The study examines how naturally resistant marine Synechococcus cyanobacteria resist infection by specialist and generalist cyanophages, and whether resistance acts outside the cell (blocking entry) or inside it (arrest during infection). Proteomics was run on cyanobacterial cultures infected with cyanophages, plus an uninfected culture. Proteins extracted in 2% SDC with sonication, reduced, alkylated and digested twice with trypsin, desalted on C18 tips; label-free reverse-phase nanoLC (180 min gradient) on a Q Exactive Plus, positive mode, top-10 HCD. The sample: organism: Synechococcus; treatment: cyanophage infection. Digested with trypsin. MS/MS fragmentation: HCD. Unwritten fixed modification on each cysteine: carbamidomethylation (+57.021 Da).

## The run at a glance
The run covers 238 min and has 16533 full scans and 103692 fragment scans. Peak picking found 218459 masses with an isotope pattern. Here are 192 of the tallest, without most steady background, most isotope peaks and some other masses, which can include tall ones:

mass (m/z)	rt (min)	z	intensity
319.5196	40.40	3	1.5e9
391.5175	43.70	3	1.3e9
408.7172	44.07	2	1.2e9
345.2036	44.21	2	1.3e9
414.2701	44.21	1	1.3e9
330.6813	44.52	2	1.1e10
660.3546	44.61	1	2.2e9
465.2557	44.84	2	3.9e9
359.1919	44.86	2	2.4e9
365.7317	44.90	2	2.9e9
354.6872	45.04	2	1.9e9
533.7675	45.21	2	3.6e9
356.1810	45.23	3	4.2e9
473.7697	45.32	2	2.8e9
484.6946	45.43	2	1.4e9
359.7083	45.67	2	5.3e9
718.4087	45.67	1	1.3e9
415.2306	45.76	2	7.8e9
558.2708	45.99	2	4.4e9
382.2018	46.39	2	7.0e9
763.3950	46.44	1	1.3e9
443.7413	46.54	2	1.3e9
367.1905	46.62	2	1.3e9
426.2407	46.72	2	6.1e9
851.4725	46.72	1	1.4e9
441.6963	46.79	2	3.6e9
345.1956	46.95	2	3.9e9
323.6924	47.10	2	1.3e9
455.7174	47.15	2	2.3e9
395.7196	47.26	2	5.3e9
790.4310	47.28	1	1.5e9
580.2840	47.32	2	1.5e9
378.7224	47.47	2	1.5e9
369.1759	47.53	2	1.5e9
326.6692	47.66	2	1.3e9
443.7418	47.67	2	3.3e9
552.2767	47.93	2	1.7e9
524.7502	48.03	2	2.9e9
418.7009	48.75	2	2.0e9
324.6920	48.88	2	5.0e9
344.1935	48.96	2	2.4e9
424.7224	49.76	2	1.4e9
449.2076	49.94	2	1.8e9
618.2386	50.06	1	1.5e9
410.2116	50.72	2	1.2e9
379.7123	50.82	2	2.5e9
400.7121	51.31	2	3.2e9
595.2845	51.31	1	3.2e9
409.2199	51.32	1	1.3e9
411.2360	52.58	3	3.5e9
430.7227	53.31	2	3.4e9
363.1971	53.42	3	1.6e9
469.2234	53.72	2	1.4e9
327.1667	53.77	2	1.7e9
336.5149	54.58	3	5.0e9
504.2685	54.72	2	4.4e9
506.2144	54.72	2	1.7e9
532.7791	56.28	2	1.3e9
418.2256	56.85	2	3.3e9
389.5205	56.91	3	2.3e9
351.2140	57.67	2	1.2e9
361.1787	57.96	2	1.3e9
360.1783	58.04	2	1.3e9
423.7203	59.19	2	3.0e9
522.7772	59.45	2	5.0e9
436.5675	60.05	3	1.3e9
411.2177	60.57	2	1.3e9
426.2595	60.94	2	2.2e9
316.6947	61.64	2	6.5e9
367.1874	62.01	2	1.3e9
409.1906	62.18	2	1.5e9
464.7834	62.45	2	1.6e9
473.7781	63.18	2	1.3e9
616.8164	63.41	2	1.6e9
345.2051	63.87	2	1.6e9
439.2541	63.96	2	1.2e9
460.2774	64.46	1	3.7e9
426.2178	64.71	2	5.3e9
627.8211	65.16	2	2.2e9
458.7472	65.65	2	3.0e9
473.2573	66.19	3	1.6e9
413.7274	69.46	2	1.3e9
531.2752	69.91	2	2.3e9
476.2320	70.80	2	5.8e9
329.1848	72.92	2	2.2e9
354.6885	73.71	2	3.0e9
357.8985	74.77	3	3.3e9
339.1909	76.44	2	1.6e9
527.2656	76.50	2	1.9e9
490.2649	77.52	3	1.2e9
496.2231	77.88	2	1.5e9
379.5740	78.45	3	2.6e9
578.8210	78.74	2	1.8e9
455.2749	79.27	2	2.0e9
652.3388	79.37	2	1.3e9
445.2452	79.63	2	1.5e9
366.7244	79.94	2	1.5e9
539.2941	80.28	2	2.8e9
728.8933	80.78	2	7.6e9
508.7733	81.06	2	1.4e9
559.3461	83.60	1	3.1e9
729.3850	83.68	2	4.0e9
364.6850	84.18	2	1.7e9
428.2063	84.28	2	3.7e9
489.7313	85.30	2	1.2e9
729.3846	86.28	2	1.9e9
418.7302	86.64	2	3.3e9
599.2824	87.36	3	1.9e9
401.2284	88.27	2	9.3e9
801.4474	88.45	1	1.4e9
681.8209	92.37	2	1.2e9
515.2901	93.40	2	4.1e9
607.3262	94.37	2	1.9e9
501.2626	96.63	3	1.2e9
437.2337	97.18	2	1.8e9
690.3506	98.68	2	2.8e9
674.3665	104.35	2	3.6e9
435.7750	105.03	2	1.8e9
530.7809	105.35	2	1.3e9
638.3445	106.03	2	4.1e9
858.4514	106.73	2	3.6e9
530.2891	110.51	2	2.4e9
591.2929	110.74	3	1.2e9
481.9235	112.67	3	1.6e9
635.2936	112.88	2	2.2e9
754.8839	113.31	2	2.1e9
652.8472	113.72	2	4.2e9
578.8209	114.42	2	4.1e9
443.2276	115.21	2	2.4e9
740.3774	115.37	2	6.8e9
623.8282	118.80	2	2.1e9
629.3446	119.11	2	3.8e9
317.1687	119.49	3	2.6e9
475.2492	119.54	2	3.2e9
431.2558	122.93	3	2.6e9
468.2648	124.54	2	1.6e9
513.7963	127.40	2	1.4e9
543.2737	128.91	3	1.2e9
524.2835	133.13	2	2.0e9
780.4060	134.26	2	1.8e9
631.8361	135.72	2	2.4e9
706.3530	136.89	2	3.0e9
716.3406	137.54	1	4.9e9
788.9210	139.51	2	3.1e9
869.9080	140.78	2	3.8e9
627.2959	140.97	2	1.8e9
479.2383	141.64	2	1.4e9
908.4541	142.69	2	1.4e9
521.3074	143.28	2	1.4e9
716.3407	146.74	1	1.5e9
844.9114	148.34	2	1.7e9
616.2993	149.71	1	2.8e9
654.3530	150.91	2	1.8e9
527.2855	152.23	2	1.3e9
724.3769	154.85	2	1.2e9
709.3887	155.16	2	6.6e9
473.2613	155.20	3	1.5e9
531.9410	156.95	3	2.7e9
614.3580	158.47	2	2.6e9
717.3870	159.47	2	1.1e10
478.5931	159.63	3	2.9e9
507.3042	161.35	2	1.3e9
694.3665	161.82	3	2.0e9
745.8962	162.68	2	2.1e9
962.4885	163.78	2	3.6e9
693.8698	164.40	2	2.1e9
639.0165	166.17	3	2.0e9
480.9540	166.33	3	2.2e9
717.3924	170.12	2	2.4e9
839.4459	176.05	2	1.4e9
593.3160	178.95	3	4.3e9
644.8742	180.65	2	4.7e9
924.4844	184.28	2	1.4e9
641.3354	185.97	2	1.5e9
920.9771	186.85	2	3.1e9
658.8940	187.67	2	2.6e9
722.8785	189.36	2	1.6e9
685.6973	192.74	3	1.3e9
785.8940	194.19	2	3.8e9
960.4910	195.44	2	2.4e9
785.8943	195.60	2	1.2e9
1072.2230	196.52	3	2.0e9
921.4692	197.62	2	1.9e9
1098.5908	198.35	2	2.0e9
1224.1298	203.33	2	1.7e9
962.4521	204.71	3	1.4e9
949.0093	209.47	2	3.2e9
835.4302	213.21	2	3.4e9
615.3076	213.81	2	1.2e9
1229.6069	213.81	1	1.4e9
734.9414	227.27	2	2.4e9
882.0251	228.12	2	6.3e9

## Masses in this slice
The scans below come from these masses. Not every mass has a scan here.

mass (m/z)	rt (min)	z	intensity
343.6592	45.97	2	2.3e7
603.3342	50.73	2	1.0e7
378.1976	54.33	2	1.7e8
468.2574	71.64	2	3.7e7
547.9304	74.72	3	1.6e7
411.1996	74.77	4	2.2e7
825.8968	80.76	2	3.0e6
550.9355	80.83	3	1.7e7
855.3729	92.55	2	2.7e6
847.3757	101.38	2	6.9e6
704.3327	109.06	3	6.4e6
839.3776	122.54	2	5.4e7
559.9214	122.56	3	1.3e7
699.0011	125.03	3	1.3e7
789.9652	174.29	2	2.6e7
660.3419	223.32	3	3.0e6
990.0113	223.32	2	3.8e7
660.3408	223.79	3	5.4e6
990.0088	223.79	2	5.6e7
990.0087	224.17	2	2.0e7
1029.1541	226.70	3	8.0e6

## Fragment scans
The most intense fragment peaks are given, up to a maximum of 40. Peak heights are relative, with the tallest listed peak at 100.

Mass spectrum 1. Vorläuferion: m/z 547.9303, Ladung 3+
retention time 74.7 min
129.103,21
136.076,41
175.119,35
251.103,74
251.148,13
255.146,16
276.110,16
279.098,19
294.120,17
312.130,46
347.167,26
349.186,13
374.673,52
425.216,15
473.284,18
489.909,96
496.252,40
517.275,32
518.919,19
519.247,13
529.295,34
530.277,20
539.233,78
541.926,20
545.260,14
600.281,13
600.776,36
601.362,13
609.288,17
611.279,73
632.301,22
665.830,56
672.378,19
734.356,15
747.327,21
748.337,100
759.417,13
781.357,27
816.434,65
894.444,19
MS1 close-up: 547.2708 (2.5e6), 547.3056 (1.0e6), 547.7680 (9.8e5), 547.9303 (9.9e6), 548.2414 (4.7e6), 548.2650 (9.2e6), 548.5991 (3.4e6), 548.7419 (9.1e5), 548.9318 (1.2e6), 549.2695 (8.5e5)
ID: SSHLQNNIHDFSSR
Est. probability: 99%
Could also be: none
Peak identities: 175.119 = y1 | 349.186 = y3 | 496.252 = y4 | 611.279 = y5 | 748.337 = y6 | 374.673 = y6^2 | 545.260 = y9^2 | 609.288 = y10^2 | 665.830 = y11^2 | 734.356 = y12^2 | 489.909 = y12^3 | 518.919 = y13^3 | 312.130 = b3 | 425.216 = b4 | 781.357 = b7 | 894.444 = b8 | 600.281 = y10-H2O^2 | 600.776 = y10-NH3^2 | 294.120 = b3-H2O | 541.926 = parent-H2O^3

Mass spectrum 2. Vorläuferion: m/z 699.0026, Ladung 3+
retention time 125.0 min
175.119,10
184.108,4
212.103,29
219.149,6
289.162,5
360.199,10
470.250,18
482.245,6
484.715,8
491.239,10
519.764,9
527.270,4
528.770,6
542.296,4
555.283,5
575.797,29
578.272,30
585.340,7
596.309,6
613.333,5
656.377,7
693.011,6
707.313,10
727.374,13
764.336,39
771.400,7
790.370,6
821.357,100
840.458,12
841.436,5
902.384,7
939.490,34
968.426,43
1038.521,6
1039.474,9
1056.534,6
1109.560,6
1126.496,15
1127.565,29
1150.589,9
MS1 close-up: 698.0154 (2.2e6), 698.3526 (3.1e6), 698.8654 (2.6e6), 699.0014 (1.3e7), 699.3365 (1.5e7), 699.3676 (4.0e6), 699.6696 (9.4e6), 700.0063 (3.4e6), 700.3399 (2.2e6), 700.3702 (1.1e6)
ID: KPSTQANLESAFGGESMANR
Est. probability: 99%
Could also be: none
Peak identities: 175.119 = y1 | 289.162 = y2 | 360.199 = y3 | 491.239 = y4 | 578.272 = y5 | 707.313 = y6 | 764.336 = y7 | 821.357 = y8 | 968.426 = y9 | 484.715 = y9^2 | 1126.496 = y11 | 542.296 = b5 | 613.333 = b6 | 727.374 = b7 | 840.458 = b8 | 1056.534 = b10 | 528.770 = b10^2 | 1127.565 = b11 | 596.309 = b6-NH3 | 1038.521 = b10-H2O | 519.764 = b10-H2O^2 | 1109.560 = b11-H2O | 555.283 = b11-H2O^2 | 585.340 = a6

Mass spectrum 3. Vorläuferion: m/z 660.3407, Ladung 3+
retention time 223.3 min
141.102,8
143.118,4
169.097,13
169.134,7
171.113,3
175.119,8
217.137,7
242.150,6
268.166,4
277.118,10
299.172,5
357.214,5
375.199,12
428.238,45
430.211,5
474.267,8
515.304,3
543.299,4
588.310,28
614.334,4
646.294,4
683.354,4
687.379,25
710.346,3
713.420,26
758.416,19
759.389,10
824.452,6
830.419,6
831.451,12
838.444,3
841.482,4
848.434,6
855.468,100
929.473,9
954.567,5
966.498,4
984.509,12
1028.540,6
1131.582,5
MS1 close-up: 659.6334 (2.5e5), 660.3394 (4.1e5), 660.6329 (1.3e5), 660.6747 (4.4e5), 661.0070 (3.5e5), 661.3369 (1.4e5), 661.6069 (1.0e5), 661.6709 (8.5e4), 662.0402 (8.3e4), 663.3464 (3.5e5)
ID: LMQGIASFFEPAVNVAER
Est. probability: 99%
Could also be: none
Peak identities: 175.119 = y1 | 375.199 = y3 | 474.267 = y4 | 588.310 = y5 | 687.379 = y6 | 758.416 = y7 | 855.468 = y8 | 428.238 = y8^2 | 984.509 = y9 | 1131.582 = y10 | 430.211 = b4 | 543.299 = b5 | 614.334 = b6 | 848.434 = b8 | 838.444 = y8-NH3 | 966.498 = y9-H2O | 710.346 = y13-NH3^2 | 830.419 = b8-H2O | 217.137 = a2 | 515.304 = a5 | 141.102 = int PA-CO | 143.118 = int GI-CO | 169.097 = int PA | 171.113 = int GI | 242.150 = int GIA | 268.166 = int PAV | 277.118 = int FE | 299.172 = int QGI

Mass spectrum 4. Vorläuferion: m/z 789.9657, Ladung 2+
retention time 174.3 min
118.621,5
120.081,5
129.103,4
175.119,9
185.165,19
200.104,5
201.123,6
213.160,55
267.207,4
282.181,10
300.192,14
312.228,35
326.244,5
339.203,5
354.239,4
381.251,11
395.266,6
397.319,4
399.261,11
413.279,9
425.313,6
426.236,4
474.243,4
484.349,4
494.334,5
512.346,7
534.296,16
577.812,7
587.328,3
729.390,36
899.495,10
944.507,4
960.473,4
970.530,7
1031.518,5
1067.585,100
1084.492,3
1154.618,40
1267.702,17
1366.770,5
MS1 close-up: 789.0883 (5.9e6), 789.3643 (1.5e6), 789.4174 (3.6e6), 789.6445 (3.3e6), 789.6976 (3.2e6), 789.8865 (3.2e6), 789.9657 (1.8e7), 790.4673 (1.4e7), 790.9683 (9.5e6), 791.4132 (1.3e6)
ID: VLVLSPAGLPAGTLDR
Est. probability: 99%
Could also be: none
Peak identities: 175.119 = y1 | 729.390 = y7 | 899.495 = y9 | 970.530 = y10 | 1067.585 = y11 | 534.296 = y11^2 | 1154.618 = y12 | 577.812 = y12^2 | 1267.702 = y13 | 1366.770 = y14 | 213.160 = b2 | 312.228 = b3 | 425.313 = b4 | 512.346 = b5 | 494.334 = b5-H2O | 185.165 = a2 | 397.319 = a4 | 484.349 = a5 | 201.123 = int LS | 282.181 = int LPA | 300.192 = int VLS | 326.244 = int LVL | 339.203 = int PAGL | 413.279 = int LVLS

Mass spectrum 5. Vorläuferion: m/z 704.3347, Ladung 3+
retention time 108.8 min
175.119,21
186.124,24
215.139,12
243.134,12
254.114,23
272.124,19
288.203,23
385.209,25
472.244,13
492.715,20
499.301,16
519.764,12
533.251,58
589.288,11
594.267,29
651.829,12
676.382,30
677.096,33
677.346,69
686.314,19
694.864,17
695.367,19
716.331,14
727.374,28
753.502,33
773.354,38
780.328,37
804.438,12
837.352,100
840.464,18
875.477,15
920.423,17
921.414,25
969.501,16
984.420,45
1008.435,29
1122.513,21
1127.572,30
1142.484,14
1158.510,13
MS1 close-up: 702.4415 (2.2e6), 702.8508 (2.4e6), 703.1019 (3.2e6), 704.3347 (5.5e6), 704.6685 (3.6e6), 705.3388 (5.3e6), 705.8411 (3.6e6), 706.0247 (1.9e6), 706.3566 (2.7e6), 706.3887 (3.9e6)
Compared with scan 2, this peptide measures about 16.00 Da heavier. The peaks in common include that scan's b7, b8, b11 and y1. Shifted by that mass, divided by the ion's charge: scan 2's y5 to 594.267, y7 to 780.328, y8 to 837.352, y9 to 984.420, y9^2 to 492.715.
ID: KPSTQANLESAFGGESM(+15.99)ANR
Est. probability: 90%
Could also be: none
Peak identities: 175.119 = y1 | 594.267 = y5 | 780.328 = y7 | 837.352 = y8 | 984.420 = y9 | 492.715 = y9^2 | 1142.484 = y11 | 727.374 = b7 | 840.464 = b8 | 969.501 = b9 | 1127.572 = b11 | 716.331 = y7-CH4SO | 773.354 = y8-CH4SO | 920.423 = y9-CH4SO | 519.764 = b10-H2O^2

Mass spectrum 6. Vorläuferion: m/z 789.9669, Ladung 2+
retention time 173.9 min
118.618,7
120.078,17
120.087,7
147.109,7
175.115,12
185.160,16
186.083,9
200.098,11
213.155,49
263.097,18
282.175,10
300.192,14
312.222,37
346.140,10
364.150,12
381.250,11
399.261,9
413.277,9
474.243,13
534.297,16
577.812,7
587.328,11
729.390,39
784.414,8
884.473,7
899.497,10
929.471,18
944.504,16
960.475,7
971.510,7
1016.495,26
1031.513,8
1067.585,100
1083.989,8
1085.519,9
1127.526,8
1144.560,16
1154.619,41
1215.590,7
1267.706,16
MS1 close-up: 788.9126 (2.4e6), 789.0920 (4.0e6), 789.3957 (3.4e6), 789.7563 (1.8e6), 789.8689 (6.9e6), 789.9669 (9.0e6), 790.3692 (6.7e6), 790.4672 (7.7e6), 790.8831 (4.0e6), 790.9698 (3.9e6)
Same precursor as scan 4 and at about the same time. The peaks in common include scan 4's y7, y9, y11, y11^2, y12, y12^2 and y13.
ID: VLVLSPAGLPAGTLDR
Est. probability: 90%
Could also be: none
Peak identities: 729.390 = y7 | 899.497 = y9 | 1067.585 = y11 | 534.297 = y11^2 | 1154.619 = y12 | 577.812 = y12^2 | 1267.706 = y13 | 300.192 = int VLS | 413.277 = int LVLS
Probably mixed in: FDTAQSFETYLEK/2 at m/z 789.87, with 364.150 = b3 | 1016.495 = y8 | 1144.560 = y9 | 1215.590 = y10

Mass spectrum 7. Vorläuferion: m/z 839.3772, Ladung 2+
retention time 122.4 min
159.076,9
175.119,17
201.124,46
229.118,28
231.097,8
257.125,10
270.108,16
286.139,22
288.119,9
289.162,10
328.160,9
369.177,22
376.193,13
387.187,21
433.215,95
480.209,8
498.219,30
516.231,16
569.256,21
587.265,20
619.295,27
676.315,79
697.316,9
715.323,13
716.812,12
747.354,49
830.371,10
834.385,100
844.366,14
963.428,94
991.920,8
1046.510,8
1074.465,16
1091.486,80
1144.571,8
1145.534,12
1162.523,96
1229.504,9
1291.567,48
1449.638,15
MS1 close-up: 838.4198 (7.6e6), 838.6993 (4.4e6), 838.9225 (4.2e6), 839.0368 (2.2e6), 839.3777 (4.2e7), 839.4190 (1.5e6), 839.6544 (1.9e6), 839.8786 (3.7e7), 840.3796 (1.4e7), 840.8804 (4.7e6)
ID: DLGTEAQESAGWGSNR
Est. probability: 99%
Could also be: none
Peak identities: 175.119 = y1 | 289.162 = y2 | 376.193 = y3 | 433.215 = y4 | 619.295 = y5 | 676.315 = y6 | 747.354 = y7 | 834.385 = y8 | 963.428 = y9 | 1091.486 = y10 | 1162.523 = y11 | 1291.567 = y12 | 1449.638 = y14 | 229.118 = b2 | 286.139 = b3 | 387.187 = b4 | 516.231 = b5 | 587.265 = b6 | 715.323 = b7 | 844.366 = b8 | 1074.465 = y10-NH3 | 716.812 = y14-NH3^2 | 369.177 = b4-H2O | 498.219 = b5-H2O | 569.256 = b6-H2O | 697.316 = b7-H2O | 201.124 = a2 | 830.371 = parent-H2O^2 | 159.076 = int GT | 231.097 = int TE | 270.108 = int GTE-H2O | 288.119 = int GTE

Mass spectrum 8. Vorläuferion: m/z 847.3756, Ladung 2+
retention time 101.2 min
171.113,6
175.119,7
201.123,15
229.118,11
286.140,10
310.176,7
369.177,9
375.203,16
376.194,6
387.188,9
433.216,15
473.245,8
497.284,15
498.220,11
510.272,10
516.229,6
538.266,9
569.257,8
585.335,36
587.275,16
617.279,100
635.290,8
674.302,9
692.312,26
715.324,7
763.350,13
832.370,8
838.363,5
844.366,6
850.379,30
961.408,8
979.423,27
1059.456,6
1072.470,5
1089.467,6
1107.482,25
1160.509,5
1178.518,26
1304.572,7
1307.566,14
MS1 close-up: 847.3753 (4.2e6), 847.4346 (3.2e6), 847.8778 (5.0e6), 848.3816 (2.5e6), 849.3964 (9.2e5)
Relative to scan 7, the neutral mass is about 16.00 Da heavier. The peaks in common include that scan's b3, b4, b5, b7, b8, y1, y3 and y4. Shifted by that mass: scan 7's y5 to 635.290, y6 to 692.312, y7 to 763.350, y8 to 850.379, y9 to 979.423.
ID: DLGTEAQESAGW(+15.99)GSNR
Est. probability: 90%
Could also be: none
Peak identities: 175.119 = y1 | 376.194 = y3 | 433.216 = y4 | 635.290 = y5 | 692.312 = y6 | 763.350 = y7 | 850.379 = y8 | 979.423 = y9 | 1107.482 = y10 | 1178.518 = y11 | 1307.566 = y12 | 229.118 = b2 | 286.140 = b3 | 387.188 = b4 | 516.229 = b5 | 715.324 = b7 | 844.366 = b8 | 1059.456 = b11 | 617.279 = y5-H2O | 674.302 = y6-H2O | 832.370 = y8-H2O | 961.408 = y9-H2O | 1089.467 = y10-H2O | 1160.509 = y11-H2O | 369.177 = b4-H2O | 498.220 = b5-H2O | 569.257 = b6-H2O | 201.123 = a2 | 838.363 = parent-H2O^2 | 171.113 = int LG

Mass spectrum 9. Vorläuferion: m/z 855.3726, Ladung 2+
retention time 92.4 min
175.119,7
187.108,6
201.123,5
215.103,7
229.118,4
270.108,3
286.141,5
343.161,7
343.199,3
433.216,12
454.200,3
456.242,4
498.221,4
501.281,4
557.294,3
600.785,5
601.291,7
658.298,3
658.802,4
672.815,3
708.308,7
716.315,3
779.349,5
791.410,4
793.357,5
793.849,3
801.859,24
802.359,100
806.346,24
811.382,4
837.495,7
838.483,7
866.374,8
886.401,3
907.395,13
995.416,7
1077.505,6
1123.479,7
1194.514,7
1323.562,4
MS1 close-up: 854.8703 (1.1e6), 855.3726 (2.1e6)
Against scan 7, the neutral mass is about 31.99 Da heavier. The peaks in common include scan 7's b2, b3, y1 and y4. Shifted by that mass: scan 7's y6 to 708.308, y7 to 779.349, y8 to 866.374, y9 to 995.416, y10 to 1123.479.
ID: DLGTEAQESAGW(+31.99)GSNR
Est. probability: 85%
Could also be: none
Peak identities: 175.119 = y1 | 433.216 = y4 | 708.308 = y6 | 779.349 = y7 | 866.374 = y8 | 995.416 = y9 | 498.221 = y9^2 | 1123.479 = y10 | 1194.514 = y11 | 1323.562 = y12 | 229.118 = b2 | 286.141 = b3 | 201.123 = a2

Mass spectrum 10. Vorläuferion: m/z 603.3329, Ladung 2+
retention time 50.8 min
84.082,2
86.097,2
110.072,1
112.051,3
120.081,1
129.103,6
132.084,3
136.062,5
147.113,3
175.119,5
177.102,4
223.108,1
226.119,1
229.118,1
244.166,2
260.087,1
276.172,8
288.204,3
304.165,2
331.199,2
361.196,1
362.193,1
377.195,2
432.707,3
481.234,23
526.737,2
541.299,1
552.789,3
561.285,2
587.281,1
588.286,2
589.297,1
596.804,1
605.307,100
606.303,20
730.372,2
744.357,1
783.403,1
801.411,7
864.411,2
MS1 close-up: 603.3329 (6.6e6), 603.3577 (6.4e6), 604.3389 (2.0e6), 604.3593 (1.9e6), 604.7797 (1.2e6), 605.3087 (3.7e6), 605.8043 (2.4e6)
ID: no peptide assigned

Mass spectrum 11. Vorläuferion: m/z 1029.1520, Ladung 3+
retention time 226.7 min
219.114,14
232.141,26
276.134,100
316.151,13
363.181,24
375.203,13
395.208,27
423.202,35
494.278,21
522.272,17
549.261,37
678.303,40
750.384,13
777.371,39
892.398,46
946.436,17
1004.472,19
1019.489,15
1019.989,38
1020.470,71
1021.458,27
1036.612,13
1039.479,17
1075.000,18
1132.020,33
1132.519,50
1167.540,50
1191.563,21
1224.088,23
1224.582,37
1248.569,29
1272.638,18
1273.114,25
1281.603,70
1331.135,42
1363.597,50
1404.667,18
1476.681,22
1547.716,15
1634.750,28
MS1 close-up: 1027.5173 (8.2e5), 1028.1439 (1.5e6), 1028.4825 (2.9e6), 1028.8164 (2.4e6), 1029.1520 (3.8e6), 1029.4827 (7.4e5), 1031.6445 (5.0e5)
ID: GFAFVDLANAADEKSAIDDLQDVEWMGR via the M+2 peak
Est. probability: 99%
Could also be: none
Peak identities: 232.141 = y2 | 363.181 = y3 | 549.261 = y4 | 678.303 = y5 | 777.371 = y6 | 892.398 = y7 | 1248.569 = y10 | 1363.597 = y11 | 1476.681 = y12 | 1547.716 = y13 | 1634.750 = y14 | 1039.479 = y18^2 | 1075.000 = y19^2 | 1132.020 = y20^2 | 1167.540 = y21^2 | 1224.088 = y22^2 | 1281.603 = y23^2 | 1331.135 = y24^2 | 1404.667 = y25^2 | 276.134 = b3 | 423.202 = b4 | 522.272 = b5 | 750.384 = b7 | 395.208 = a4 | 494.278 = a5 | 219.114 = int FA | 1132.519 = y20^2 iso1 | 1224.582 = y22^2 iso1

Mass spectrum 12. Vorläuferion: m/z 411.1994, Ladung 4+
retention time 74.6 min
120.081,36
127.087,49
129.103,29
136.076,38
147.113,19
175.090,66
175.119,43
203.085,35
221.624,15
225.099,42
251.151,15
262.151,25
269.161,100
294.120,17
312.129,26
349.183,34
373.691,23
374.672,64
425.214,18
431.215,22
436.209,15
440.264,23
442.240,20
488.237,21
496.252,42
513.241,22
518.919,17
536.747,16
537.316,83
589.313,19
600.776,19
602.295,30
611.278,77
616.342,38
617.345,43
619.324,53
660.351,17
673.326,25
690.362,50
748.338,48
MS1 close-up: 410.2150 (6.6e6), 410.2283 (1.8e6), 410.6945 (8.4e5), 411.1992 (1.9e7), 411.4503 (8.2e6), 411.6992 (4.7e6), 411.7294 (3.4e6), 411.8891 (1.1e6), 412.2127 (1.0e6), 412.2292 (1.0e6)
The same neutral mass as scan 1, at another charge and at about the same time. The peaks in common include scan 1's b4, y1, y3, y4, y5, y6, y6^2 and y13^3.
ID: SSHLQNNIHDFSSR
Est. probability: 99%
Could also be: none
Peak identities: 175.119 = y1 | 262.151 = y2 | 349.183 = y3 | 496.252 = y4 | 611.278 = y5 | 748.338 = y6 | 374.672 = y6^2 | 431.215 = y7^2 | 488.237 = y8^2 | 518.919 = y13^3 | 312.129 = b3 | 425.214 = b4 | 536.747 = y9-NH3^2 | 600.776 = y10-NH3^2 | 294.120 = b3-H2O | 120.081 = imm(F)

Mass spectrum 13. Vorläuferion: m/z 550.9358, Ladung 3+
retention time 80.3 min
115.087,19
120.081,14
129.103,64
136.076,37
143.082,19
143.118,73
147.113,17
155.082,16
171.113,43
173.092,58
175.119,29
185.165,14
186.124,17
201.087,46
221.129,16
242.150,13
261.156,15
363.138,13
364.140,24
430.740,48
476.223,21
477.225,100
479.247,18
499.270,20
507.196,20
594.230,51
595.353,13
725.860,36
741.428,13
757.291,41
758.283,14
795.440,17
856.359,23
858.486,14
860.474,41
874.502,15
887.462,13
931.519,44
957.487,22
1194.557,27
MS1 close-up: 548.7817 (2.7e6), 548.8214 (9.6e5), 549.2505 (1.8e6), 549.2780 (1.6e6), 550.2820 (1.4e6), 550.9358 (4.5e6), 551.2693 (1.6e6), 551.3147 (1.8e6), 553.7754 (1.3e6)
ID: AEAGKPLQVYSGCDR
Est. probability: 99%
Could also be: none
Peak identities: 175.119 = y1 | 507.196 = y4 | 594.230 = y5 | 757.291 = y6 | 856.359 = y7 | 1194.557 = y10 | 725.860 = y13^2 | 201.087 = b2 | 795.440 = b8 | 173.092 = a2 | 136.076 = imm(Y)

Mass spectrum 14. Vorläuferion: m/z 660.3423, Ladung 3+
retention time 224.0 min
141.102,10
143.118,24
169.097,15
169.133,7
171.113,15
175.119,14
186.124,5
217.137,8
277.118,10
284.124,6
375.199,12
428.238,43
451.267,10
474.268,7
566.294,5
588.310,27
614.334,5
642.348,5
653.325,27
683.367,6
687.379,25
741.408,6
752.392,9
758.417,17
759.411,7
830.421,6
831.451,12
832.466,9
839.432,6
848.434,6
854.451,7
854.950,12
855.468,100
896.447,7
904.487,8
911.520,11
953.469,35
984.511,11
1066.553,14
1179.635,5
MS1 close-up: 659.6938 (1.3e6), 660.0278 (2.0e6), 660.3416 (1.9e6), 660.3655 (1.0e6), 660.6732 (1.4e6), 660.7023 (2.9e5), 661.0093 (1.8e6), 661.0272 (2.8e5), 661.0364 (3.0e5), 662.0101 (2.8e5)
The same precursor as scan 3. The peaks in common include scan 3's y3, y4, y5, y6, y7, y8, y8^2 and y9.
ID: LMQGIASFFEPAVNVAER
Est. probability: 99%
Could also be: none
Peak identities: 175.119 = y1 | 375.199 = y3 | 474.268 = y4 | 588.310 = y5 | 687.379 = y6 | 758.417 = y7 | 855.468 = y8 | 428.238 = y8^2 | 984.511 = y9 | 566.294 = y10^2 | 614.334 = b6 | 848.434 = b8 | 830.421 = b8-H2O | 217.137 = a2 | 141.102 = int PA-CO | 143.118 = int GI-CO | 169.097 = int PA | 171.113 = int GI | 277.118 = int FE

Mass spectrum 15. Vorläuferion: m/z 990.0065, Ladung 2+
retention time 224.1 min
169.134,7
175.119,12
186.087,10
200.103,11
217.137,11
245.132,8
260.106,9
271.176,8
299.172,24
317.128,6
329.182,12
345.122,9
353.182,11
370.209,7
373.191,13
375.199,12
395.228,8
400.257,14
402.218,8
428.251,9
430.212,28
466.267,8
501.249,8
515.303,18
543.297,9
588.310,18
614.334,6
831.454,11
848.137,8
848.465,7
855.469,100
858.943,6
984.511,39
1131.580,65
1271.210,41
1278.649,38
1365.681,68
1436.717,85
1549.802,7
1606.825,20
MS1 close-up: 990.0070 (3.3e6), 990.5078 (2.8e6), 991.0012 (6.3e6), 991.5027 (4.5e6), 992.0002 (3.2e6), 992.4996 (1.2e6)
The same neutral mass as scan 3, at another charge. The peaks in common include scan 3's b5, b6, y1, y3, y5, y8, y9 and y10.
ID: LMQGIASFFEPAVNVAER
Est. probability: 99%
Could also be: none
Peak identities: 175.119 = y1 | 375.199 = y3 | 588.310 = y5 | 855.469 = y8 | 984.511 = y9 | 1131.580 = y10 | 1278.649 = y11 | 1365.681 = y12 | 1436.717 = y13 | 1549.802 = y14 | 1606.825 = y15 | 245.132 = b2 | 373.191 = b3 | 430.212 = b4 | 543.297 = b5 | 614.334 = b6 | 858.943 = y16-H2O^2 | 217.137 = a2 | 402.218 = a4 | 515.303 = a5 | 186.087 = int QG | 260.106 = int MQ | 299.172 = int QGI | 317.128 = int MQG | 329.182 = int GIAS | 370.209 = int QGIA

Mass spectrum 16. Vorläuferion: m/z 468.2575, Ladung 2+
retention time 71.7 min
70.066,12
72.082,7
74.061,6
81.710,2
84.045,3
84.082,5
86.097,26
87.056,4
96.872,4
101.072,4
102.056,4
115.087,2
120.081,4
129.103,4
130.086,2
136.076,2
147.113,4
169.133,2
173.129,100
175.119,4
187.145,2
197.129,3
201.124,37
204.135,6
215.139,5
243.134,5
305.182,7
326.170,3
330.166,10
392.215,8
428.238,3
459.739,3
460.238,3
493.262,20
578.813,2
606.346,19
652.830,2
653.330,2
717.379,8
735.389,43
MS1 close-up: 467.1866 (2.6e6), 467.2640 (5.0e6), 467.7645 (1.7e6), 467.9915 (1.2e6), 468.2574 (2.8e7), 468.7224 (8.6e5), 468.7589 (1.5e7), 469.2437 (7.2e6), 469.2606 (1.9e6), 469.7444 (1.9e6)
ID: ELSRQFR
Est. probability: 65%
Could also be: none
Peak identities: 175.119 = y1 | 606.346 = y4 | 243.134 = b2 | 330.166 = b3 | 102.056 = a1 | 215.139 = a2 | 459.739 = parent-NH3^2 | 84.045 = imm(E-H2O) | 86.097 = imm(L/I) | 101.072 = imm(Q) | 120.081 = imm(F) | 460.238 = parent-NH3^2 iso1

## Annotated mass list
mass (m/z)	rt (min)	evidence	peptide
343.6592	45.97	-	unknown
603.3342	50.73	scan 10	unknown
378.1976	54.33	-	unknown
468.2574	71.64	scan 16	ELSRQFR (uncertain)
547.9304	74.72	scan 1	SSHLQNNIHDFSSR
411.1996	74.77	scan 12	SSHLQNNIHDFSSR
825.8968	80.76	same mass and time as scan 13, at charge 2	AEAGKPLQVYSGCDR
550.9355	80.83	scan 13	AEAGKPLQVYSGCDR
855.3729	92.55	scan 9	DLGTEAQESAGW(+31.99)GSNR
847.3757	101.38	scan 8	DLGTEAQESAGW(+15.99)GSNR
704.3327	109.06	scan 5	KPSTQANLESAFGGESM(+15.99)ANR
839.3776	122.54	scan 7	DLGTEAQESAGWGSNR
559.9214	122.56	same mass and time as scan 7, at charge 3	DLGTEAQESAGWGSNR
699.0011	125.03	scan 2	KPSTQANLESAFGGESMANR
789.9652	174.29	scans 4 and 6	VLVLSPAGLPAGTLDR
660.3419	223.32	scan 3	LMQGIASFFEPAVNVAER
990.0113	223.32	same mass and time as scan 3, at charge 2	LMQGIASFFEPAVNVAER
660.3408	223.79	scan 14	LMQGIASFFEPAVNVAER
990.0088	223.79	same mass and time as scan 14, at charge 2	LMQGIASFFEPAVNVAER
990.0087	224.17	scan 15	LMQGIASFFEPAVNVAER
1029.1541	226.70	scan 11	GFAFVDLANAADEKSAIDDLQDVEWMGR via the M+2 peak